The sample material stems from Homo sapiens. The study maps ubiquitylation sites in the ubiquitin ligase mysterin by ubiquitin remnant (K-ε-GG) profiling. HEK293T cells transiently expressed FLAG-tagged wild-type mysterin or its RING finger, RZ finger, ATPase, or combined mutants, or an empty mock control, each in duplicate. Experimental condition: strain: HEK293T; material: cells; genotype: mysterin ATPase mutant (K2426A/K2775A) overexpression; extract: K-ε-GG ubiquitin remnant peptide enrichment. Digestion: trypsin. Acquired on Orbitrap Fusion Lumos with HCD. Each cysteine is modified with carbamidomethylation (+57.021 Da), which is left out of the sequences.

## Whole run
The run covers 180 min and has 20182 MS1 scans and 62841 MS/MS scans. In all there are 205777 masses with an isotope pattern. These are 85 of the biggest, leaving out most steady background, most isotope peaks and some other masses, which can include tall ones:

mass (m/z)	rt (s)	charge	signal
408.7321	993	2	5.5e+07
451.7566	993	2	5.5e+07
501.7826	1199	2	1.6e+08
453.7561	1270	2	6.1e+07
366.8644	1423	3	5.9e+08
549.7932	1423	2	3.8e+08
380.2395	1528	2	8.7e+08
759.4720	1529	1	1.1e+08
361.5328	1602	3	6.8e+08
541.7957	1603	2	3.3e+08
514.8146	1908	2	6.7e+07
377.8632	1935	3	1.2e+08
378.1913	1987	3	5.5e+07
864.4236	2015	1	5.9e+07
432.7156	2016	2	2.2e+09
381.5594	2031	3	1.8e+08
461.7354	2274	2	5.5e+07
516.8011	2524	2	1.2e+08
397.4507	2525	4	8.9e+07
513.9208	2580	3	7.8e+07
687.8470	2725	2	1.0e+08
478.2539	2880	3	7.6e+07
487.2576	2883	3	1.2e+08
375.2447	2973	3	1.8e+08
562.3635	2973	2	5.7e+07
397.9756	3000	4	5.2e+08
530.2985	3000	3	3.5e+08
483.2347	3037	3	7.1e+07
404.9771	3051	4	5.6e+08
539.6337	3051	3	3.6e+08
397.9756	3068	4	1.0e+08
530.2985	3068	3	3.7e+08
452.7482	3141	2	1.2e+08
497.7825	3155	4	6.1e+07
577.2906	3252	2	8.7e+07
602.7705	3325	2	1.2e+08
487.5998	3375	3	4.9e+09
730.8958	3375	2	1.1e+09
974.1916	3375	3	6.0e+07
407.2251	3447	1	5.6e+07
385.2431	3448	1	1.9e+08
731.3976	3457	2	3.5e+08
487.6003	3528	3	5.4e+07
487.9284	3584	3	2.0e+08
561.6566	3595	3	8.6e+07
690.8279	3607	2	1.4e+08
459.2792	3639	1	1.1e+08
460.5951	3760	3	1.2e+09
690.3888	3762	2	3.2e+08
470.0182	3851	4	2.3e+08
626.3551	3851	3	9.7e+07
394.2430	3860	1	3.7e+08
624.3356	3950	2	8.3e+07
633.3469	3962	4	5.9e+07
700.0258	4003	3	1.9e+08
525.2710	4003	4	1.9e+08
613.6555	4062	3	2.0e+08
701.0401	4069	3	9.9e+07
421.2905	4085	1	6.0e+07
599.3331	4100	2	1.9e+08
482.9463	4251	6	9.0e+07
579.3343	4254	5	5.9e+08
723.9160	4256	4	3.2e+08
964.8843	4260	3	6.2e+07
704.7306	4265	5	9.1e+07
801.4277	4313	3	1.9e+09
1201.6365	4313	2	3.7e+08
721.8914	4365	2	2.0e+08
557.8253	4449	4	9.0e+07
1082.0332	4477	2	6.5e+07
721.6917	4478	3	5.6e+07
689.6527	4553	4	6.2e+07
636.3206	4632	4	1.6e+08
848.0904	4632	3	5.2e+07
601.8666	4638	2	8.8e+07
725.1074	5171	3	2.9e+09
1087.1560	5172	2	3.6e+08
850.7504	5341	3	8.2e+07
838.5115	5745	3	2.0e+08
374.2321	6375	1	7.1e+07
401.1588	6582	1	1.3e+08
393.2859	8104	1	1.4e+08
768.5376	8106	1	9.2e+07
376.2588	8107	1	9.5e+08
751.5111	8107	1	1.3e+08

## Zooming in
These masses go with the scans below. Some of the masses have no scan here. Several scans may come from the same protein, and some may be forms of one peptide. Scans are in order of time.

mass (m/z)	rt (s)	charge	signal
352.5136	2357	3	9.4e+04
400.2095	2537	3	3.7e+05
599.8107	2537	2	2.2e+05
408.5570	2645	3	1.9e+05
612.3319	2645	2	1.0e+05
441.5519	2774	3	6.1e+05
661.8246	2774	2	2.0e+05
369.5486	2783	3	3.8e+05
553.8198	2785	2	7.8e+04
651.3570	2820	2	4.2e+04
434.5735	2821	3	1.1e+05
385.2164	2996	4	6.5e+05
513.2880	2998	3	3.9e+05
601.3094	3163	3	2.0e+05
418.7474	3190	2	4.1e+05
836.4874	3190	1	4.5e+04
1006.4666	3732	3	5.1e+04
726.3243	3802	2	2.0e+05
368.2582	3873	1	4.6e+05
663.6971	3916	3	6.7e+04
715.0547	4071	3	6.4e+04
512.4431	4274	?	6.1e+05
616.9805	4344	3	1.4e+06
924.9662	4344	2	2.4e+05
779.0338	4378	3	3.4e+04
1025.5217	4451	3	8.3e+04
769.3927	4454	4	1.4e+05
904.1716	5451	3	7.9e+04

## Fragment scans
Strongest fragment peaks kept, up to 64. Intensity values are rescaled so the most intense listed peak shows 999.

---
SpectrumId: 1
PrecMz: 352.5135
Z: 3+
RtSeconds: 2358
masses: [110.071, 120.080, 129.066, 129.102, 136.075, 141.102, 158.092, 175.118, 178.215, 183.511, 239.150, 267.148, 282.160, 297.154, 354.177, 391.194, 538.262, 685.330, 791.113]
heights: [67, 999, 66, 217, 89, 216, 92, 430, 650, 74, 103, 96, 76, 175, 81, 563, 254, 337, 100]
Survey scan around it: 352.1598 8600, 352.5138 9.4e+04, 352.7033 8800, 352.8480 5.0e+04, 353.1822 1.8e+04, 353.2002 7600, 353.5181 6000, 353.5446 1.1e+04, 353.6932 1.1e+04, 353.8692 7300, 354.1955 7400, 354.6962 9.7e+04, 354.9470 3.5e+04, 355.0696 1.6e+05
Top candidate: QK[GG]FFSER (0.95)
Protein: Ribosomal protein S6 kinase alpha-1 (RPS6KA1, Q15418) (or a close relative)
Peak identities: 120.080 immonium F, 158.092 y1-NH3, 175.118 y1, 354.177 b2-NH3, 391.194 y3, 538.262 y4, 685.330 y5

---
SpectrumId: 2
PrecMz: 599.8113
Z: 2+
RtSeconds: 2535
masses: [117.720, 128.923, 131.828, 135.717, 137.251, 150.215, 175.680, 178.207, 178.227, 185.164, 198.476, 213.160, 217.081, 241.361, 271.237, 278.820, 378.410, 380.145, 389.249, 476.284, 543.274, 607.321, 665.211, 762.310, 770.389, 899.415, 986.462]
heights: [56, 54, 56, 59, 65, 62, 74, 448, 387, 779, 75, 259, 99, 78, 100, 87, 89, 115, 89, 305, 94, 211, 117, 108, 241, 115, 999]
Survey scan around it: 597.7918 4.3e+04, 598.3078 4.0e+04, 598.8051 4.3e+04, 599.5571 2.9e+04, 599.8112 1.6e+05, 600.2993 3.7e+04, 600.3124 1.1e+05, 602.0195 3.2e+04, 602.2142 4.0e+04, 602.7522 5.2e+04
Top candidate: LVSEYMSK[GG]K (0.85) or LVSEYMSKK[GG] (0.10)
Protein: Alcohol dehydrogenase class-3 (ADH5, P11766)
Peak identities under the best match: 185.164 a2, 213.160 b2, 217.081 int SE, 380.145 int SEY, 389.249 y2, 476.284 y3, 543.274 y8²⁺, 607.321 y4, 770.389 y5, 899.415 y6, 986.462 y7

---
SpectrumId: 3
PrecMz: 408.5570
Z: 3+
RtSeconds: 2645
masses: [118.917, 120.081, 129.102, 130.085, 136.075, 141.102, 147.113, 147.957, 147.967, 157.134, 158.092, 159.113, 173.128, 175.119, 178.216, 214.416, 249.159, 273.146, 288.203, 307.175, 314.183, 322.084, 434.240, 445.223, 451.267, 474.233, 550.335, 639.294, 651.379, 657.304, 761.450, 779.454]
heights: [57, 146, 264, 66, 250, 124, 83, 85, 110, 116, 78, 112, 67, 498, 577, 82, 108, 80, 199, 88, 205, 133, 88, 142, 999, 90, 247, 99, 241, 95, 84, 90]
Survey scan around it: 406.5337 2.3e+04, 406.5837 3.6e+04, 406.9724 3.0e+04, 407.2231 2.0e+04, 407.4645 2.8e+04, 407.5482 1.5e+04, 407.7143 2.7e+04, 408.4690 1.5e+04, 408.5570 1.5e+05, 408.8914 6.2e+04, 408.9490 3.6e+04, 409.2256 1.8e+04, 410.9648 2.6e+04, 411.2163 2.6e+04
Top candidate: K[GG]AMQTVYLR (0.99)
Protein: Origin recognition complex subunit 5 (ORC5, O43913)
Peak identities: 136.075 immonium Y, 158.092 y1-NH3, 175.119 y1, 288.203 y2, 314.183 b2, 434.240 y3-NH3, 445.223 b3, 451.267 y3, 550.335 y4, 651.379 y5, 657.304 b5-NH3

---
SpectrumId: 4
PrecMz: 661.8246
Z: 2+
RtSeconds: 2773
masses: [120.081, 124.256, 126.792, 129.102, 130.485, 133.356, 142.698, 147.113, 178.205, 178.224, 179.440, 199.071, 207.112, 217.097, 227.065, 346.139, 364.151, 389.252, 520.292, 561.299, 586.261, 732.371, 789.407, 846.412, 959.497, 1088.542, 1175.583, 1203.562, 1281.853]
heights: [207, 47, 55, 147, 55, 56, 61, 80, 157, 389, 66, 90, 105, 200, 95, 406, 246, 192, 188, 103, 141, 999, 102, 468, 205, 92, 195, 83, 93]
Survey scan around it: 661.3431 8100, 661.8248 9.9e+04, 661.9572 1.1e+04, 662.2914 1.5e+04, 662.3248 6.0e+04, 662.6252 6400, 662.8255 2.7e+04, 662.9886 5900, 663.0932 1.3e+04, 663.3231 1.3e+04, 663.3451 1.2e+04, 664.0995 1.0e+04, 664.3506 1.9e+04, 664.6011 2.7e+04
Top candidate: FSEINPDMK[GG]K (0.99)
Protein: Adhesion G protein-coupled receptor E5 (ADGRE5, P48960)
Peak identities: 120.081 immonium F, 129.102 y1-H2O, 147.113 y1, 207.112 a2, 217.097 b2-H2O, 346.139 b3-H2O, 364.151 b3, 389.252 y2, 520.292 y3, 732.371 y5, 846.412 y6, 959.497 y7, 1088.542 y8, 1175.583 y9

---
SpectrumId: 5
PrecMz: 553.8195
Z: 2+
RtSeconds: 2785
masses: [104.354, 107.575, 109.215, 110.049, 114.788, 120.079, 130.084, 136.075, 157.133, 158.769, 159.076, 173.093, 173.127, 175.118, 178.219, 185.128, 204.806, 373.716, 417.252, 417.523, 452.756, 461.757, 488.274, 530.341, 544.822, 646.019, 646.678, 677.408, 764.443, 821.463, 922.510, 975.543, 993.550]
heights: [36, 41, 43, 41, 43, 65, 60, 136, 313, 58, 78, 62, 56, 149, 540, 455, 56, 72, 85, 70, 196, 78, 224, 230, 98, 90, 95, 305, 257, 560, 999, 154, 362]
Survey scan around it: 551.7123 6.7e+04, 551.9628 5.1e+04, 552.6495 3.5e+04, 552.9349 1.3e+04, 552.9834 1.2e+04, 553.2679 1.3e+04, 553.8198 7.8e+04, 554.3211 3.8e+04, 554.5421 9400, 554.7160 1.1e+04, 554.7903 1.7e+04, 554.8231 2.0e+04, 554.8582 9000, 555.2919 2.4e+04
Top candidate: IATGSFLK[GG]R (0.99)
Protein: Bifunctional phosphoribosylaminoimidazole carboxylase/phosphoribosylaminoimidazole succinocarboxamide synthetase (PAICS, P22234)
Peak identities: 120.079 immonium F, 157.133 a2, 159.076 int TG, 173.093 int AT, 175.118 y1, 185.128 b2, 373.716 y5-H2O²⁺, 417.252 y2, 452.756 y7-H2O²⁺, 461.757 y7²⁺, 488.274 y8-H2O²⁺, 530.341 y3, 677.408 y4, 764.443 y5, 821.463 y6, 922.510 y7, 975.543 y8-H2O, 993.550 y8

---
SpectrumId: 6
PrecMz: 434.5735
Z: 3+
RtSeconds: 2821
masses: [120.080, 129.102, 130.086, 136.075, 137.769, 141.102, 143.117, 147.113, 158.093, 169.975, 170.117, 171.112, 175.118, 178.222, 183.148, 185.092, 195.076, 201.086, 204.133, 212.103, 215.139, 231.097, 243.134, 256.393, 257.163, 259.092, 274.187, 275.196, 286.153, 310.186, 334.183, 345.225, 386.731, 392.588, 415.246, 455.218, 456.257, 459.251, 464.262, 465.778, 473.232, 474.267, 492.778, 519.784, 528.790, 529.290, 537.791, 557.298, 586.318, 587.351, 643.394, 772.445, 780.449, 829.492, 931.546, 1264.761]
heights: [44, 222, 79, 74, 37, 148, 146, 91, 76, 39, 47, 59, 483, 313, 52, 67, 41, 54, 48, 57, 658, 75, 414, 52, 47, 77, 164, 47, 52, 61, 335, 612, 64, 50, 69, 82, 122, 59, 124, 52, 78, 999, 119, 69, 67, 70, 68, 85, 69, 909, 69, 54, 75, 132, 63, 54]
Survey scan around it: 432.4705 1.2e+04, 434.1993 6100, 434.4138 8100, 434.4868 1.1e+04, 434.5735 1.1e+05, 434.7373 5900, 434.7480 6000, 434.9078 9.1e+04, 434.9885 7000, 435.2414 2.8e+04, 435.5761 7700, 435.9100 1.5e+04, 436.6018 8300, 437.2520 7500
Top candidate: LEETK[GG]LEAVR (0.99)
Protein: MAGUK p55 subfamily member 2 (MPP2, Q14168)
Peak identities: 143.117 int AV-CO, 158.093 y1-NH3, 171.112 int AV, 175.118 y1, 201.086 int EA, 215.139 a2, 231.097 int ET, 243.134 b2, 257.163 y2-NH3, 259.092 int EE, 274.187 y2, 345.225 y3, 415.246 y6²⁺, 455.218 b4-H2O, 456.257 y4-H2O, 465.778 y7²⁺, 473.232 int ETK[GG], 474.267 y4, 586.318 int ETK[GG]L, 587.351 y5, 829.492 y6

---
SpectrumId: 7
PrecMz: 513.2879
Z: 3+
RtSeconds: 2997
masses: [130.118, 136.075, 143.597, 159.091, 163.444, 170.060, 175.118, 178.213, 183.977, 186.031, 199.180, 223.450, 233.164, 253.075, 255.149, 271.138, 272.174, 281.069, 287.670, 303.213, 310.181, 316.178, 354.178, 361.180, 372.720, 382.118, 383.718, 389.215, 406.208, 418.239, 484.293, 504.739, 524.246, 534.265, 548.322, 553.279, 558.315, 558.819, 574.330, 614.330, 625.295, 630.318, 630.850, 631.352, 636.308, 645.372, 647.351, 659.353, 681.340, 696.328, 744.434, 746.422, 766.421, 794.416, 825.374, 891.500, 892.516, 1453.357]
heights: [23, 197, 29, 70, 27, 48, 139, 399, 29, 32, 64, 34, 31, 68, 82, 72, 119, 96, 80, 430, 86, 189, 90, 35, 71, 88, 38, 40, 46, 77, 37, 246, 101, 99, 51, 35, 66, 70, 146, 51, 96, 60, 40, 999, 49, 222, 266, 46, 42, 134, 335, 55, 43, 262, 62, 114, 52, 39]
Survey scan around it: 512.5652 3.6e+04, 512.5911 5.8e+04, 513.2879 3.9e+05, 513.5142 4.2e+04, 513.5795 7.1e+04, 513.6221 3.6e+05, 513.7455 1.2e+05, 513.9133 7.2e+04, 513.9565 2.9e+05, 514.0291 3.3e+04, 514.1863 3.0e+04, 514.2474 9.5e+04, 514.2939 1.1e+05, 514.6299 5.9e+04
Top candidate: YK[GG]QIFLGGVDKR (0.99)
Protein: ADP/ATP translocase 2 (SLC25A5, P05141)
Peak identities: 136.075 immonium Y, 143.597 y2-NH3²⁺, 175.118 y1, 287.670 y5²⁺, 303.213 y2, 316.178 y6²⁺, 372.720 y7²⁺, 389.215 int QIF, 406.208 b2, 418.239 y3, 534.265 b3, 558.315 y10-NH3²⁺, 558.819 y10-NH3²⁺ iso1, 574.330 y5, 614.330 y6-NH3, 630.318 b4-NH3, 631.352 y6, 647.351 b4, 744.434 y7, 766.421 a5, 794.416 b5, 891.500 y8

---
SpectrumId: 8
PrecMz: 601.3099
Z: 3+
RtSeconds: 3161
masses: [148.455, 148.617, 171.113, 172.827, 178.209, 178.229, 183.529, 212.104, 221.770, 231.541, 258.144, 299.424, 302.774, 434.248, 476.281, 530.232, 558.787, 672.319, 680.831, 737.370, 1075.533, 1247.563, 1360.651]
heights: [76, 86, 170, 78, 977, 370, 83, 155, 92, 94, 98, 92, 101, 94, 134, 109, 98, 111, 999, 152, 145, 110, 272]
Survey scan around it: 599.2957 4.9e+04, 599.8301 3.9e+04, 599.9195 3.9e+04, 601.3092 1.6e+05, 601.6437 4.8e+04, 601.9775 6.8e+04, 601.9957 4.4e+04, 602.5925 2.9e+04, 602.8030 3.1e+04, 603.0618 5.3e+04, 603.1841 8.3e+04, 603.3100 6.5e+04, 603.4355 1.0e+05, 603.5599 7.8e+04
Top candidate: VASALPGMENVQEK[GG]SK (0.85) or none of these (0.15)
Protein: Ras-related protein Rab-6B (RAB6B, Q9NRW1)
Peak identities: 171.113 b2, 258.144 b3, 476.281 y3, 672.319 y11-NH3²⁺, 680.831 y11²⁺, 737.370 y12²⁺, 1075.533 y8, 1360.651 y11

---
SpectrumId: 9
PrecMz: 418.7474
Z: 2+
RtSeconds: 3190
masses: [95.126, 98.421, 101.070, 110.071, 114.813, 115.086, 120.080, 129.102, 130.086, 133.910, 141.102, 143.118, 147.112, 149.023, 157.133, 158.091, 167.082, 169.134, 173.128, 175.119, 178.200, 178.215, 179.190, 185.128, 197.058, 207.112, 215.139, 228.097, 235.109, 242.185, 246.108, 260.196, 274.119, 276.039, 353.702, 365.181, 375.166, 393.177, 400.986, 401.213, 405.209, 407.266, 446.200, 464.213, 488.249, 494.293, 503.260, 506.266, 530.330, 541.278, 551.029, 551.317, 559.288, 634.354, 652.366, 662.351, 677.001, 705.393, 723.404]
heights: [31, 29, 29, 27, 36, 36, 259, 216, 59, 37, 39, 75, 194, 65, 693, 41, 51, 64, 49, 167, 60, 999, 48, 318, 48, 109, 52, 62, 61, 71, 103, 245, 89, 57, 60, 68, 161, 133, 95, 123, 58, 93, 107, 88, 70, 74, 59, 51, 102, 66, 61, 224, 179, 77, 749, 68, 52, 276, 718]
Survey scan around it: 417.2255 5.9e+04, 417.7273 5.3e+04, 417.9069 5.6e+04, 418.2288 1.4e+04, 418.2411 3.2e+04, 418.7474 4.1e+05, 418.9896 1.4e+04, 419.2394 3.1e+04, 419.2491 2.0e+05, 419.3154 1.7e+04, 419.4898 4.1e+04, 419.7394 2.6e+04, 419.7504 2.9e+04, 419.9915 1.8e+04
Against scan 5, the neutral mass is about 270.14 Da lighter. Shared peaks include that scan's b2. Shifted by that mass: that scan's y2 to 147.112 (y1 here), y3 to 260.196 (y2 here), y4 to 407.266 (y3 here), y5 to 494.293 (y4 here), y6 to 551.317 (y5 here).
Top candidate: IATGSFLK (0.99)
Protein: Bifunctional phosphoribosylaminoimidazole carboxylase/phosphoribosylaminoimidazole succinocarboxamide synthetase (PAICS, P22234)
Peak identities: 120.080 immonium F, 129.102 y1-H2O, 130.086 y1-NH3, 147.112 y1, 157.133 a2, 185.128 b2, 207.112 int SF-CO, 228.097 int TGS-H2O, 235.109 int SF, 242.185 y2-H2O, 246.108 int TGS, 260.196 y2, 393.177 int TGSF, 407.266 y3, 494.293 y4, 551.317 y5, 559.288 b6-H2O, 634.354 y6-H2O, 652.366 y6, 705.393 y7-H2O, 723.404 y7

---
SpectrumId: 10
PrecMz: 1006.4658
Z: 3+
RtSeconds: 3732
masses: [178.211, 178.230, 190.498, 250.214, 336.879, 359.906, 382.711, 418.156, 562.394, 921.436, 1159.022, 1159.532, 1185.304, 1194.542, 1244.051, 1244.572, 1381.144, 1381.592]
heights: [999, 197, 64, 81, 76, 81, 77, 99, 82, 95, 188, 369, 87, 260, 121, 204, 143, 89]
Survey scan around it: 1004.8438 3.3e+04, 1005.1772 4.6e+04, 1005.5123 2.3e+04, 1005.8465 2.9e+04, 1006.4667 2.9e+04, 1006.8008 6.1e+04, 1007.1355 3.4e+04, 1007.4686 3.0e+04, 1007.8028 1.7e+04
Top candidate: WACLVAGGSK[GG]YSEFTSTTSGTGHNQTR (0.60) or none of these (0.40)
Protein: Adhesion G protein-coupled receptor E5 (ADGRE5, P48960), if the peptide is right
Peak identities: 418.156 b3, 1159.022 y21²⁺, 1159.532 y11, 1194.542 y22²⁺

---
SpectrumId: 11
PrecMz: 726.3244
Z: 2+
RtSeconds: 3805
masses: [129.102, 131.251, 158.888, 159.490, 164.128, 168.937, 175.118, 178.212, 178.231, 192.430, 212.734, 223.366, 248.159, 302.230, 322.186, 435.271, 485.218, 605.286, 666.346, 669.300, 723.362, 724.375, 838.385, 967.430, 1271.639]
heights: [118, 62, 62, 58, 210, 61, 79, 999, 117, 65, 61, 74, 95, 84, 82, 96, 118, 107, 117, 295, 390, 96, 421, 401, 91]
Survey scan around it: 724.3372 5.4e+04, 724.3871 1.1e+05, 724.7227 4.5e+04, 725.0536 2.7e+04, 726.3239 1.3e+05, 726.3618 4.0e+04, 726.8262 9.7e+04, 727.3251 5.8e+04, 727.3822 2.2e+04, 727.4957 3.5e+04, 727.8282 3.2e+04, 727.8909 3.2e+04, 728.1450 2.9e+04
Top candidate: [Gln->pyro-Glu]-QMK[GG]EDGACLFR (0.99)
Protein: OTU domain-containing protein 5 (OTUD5, Q96G74)
Peak identities: 175.118 y1, 322.186 y2, 435.271 y3, 485.218 b3, 605.286 y9²⁺, 666.346 y5, 723.362 y6, 838.385 y7, 967.430 y8

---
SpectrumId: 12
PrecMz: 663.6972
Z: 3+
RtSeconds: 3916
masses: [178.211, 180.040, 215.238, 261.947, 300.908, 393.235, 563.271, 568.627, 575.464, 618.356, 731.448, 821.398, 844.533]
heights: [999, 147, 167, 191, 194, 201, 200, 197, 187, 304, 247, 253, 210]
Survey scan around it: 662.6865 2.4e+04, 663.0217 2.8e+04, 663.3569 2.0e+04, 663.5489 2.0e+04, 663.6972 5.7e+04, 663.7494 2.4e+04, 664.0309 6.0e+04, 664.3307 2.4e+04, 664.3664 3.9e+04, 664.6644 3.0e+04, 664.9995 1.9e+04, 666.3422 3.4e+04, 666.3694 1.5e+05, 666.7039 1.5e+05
Top candidate: VTGQNQEQFLLLAK[GG]SAK (0.55) or none of these (0.45)
Protein: COP9 signalosome complex subunit 7a (COPS7A, Q9UBW8), if the peptide is right
Peak identities: 618.356 y5, 731.448 y6, 844.533 y7

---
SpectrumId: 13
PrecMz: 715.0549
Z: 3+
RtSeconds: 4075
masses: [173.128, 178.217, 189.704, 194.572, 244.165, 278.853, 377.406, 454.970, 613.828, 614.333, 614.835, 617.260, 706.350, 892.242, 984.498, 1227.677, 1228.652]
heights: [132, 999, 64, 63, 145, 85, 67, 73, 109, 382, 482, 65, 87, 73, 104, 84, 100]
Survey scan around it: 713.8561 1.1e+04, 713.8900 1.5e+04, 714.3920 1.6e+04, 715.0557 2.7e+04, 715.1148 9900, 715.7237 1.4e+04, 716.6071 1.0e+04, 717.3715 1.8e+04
Top candidate: SPQLLVYNAK[GG]TLADGVPSR (0.60) or none of these (0.40)
Peak identities: 614.835 b10²⁺, 1228.652 b10

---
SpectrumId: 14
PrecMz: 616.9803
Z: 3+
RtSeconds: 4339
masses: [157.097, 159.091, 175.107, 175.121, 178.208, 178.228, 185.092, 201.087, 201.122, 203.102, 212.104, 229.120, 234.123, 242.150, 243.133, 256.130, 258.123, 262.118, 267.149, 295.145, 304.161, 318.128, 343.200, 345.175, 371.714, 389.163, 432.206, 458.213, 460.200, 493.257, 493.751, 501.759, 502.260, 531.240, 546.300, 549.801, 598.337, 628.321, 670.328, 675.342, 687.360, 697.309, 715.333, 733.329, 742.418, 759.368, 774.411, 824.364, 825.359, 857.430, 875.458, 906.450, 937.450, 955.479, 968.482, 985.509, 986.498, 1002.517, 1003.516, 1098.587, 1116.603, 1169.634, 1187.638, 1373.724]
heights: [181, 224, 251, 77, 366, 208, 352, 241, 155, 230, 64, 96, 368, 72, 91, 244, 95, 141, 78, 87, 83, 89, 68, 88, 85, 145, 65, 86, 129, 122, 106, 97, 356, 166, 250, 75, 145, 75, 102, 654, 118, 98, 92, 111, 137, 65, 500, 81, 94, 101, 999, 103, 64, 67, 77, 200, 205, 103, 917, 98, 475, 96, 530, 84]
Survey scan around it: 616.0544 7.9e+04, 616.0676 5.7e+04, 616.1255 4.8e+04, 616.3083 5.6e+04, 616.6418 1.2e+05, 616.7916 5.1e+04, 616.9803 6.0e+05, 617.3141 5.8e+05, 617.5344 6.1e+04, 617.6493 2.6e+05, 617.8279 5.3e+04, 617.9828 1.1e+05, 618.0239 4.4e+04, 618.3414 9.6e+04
Top candidate: TTAAMWALQTVEK[GG]ER (0.99)
Protein: Transmembrane protein 205 (TMEM205, Q6UW68)
Peak identities: 159.091 immonium W, 175.107 a2, 175.121 y1, 185.092 b2-H2O, 201.122 int TV, 203.102 b2, 229.120 int VE, 242.150 int LQ, 256.130 b3-H2O, 258.123 int WA, 304.161 y2, 318.128 int MW, 343.200 int LQT, 345.175 b4, 389.163 int AMW, 458.213 b5-H2O, 460.200 int AAMW, 493.257 y7-H2O²⁺, 493.751 y7-NH3²⁺, 502.260 y7²⁺, 546.300 y3, 549.801 y8-H2O²⁺, 675.342 y4, 687.360 y10²⁺, 715.333 b7-H2O, 733.329 b7, 774.411 y5, 875.458 y6, 985.509 y7-H2O, 986.498 y7-NH3, 1003.516 y7, 1098.587 y8-H2O, 1116.603 y8, 1169.634 y9-H2O, 1187.638 y9, 1373.724 y10

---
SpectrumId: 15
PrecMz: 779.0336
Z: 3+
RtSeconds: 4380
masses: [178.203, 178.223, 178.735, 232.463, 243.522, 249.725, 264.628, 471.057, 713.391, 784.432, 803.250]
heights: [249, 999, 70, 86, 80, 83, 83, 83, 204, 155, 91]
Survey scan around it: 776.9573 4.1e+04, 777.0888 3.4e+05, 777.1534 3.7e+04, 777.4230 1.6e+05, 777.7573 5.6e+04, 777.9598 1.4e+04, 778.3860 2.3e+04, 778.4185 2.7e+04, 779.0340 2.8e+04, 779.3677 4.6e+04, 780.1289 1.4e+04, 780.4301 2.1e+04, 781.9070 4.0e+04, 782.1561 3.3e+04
Top candidate: K[GG]AYSFCGTVEYMAPEVVNR (0.60) or none of these (0.40)
Protein: Ribosomal protein S6 kinase alpha-1 (RPS6KA1, Q15418) (or a close relative), if the peptide is right
Peak identities: 713.391 y6, 784.432 y7

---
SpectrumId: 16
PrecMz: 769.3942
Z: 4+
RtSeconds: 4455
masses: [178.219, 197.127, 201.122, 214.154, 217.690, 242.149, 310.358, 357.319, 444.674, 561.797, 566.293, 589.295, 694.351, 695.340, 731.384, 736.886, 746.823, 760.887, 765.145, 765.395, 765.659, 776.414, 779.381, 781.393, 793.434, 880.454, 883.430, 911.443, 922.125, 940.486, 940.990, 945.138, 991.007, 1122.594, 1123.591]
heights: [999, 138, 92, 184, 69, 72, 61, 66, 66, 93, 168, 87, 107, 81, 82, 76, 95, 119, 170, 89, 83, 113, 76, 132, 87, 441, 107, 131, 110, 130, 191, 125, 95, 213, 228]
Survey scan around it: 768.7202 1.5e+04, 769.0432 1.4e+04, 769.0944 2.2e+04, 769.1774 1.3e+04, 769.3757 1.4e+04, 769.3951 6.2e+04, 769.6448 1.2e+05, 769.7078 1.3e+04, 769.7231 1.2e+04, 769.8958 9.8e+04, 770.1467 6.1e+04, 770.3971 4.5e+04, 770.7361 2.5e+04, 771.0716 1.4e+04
Top candidate: QLASEDISHITPTQGFNIK[GG]SVQSQGFK (0.90)
Protein: ADP-ribosylation factor-like protein 3 (ARL3, P36405)
Peak identities: 201.122 int IS, 214.154 a2, 242.149 b2, 561.797 y9²⁺, 566.293 y5, 589.295 b11-H2O²⁺, 694.351 y6, 765.145 prec-NH3⁴⁺, 765.395 prec-NH3⁴⁺ iso1, 880.454 y8, 911.443 b17-H2O²⁺, 940.486 y16²⁺, 940.990 y16²⁺ iso1, 945.138 y25³⁺, 991.007 y17²⁺, 1122.594 y9, 1123.591 y9 iso1

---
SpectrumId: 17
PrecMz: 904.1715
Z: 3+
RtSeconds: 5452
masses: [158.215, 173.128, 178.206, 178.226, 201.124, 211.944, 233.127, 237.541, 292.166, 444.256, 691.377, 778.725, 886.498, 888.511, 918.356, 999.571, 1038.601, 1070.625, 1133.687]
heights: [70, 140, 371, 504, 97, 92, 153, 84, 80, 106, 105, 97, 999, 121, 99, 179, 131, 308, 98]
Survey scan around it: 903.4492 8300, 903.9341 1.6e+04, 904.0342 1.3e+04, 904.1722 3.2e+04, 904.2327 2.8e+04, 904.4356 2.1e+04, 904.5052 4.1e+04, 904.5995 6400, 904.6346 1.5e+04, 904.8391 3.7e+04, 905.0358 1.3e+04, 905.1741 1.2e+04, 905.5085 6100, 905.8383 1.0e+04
Top candidate: TVLGQQILGQLDSSSLALPSEAK[GG]LK (0.55) or none of these (0.45)
Protein: Isoform 1 of Plakophilin-2 (PKP2, Q99959-2) (or a close relative), if the peptide is right
Peak identities: 173.128 a2, 201.124 b2, 886.498 y7, 999.571 y8, 1038.601 b10, 1070.625 y9, 1133.687 b11-H2O

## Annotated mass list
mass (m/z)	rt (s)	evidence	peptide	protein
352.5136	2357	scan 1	QK[GG]FFSER	RPS6KA1 (or a close relative)
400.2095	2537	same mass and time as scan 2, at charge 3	LVSEYMSK[GG]K (site uncertain)	ADH5
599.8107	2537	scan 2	LVSEYMSK[GG]K (site uncertain)	ADH5
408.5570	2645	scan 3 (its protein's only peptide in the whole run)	K[GG]AMQTVYLR	ORC5 (rests on one peptide)
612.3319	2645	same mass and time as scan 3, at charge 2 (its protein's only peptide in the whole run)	K[GG]AMQTVYLR	ORC5 (rests on one peptide)
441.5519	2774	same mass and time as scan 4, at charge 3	FSEINPDMK[GG]K	ADGRE5
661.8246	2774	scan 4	FSEINPDMK[GG]K	ADGRE5
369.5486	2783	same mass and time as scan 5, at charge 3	IATGSFLK[GG]R	PAICS
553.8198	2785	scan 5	IATGSFLK[GG]R	PAICS
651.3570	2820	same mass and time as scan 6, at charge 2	LEETK[GG]LEAVR	MPP2
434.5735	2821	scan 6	LEETK[GG]LEAVR	MPP2
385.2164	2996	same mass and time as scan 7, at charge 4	YK[GG]QIFLGGVDKR	SLC25A5
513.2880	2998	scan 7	YK[GG]QIFLGGVDKR	SLC25A5
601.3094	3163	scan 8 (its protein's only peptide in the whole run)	VASALPGMENVQEK[GG]SK	RAB6B (rests on one peptide)
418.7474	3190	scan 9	IATGSFLK	PAICS
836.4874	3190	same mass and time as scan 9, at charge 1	IATGSFLK	PAICS
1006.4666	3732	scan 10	WACLVAGGSK[GG]YSEFTSTTSGTGHNQTR (uncertain)	ADGRE5, if the peptide is right
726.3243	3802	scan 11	[Gln->pyro-Glu]-QMK[GG]EDGACLFR	OTUD5
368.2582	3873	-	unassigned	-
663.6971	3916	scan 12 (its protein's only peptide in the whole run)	VTGQNQEQFLLLAK[GG]SAK (uncertain)	COPS7A, if the peptide is right (rests on one peptide)
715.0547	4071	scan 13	SPQLLVYNAK[GG]TLADGVPSR (uncertain)	-
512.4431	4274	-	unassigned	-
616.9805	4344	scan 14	TTAAMWALQTVEK[GG]ER	TMEM205
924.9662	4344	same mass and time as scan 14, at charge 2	TTAAMWALQTVEK[GG]ER	TMEM205
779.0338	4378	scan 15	K[GG]AYSFCGTVEYMAPEVVNR (uncertain)	RPS6KA1 (or a close relative), if the peptide is right
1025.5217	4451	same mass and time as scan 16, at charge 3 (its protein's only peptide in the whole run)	QLASEDISHITPTQGFNIK[GG]SVQSQGFK	ARL3 (rests on one peptide)
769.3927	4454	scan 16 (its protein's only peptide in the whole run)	QLASEDISHITPTQGFNIK[GG]SVQSQGFK	ARL3 (rests on one peptide)
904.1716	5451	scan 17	TVLGQQILGQLDSSSLALPSEAK[GG]LK (uncertain)	PKP2 (or a close relative), if the peptide is right

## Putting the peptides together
- Scans 5 and 9: 2 peptides of Bifunctional phosphoribosylaminoimidazole carboxylase/phosphoribosylaminoimidazole succinocarboxamide synthetase (PAICS, P22234). These scans cover residues 103-111 of its 425 residues.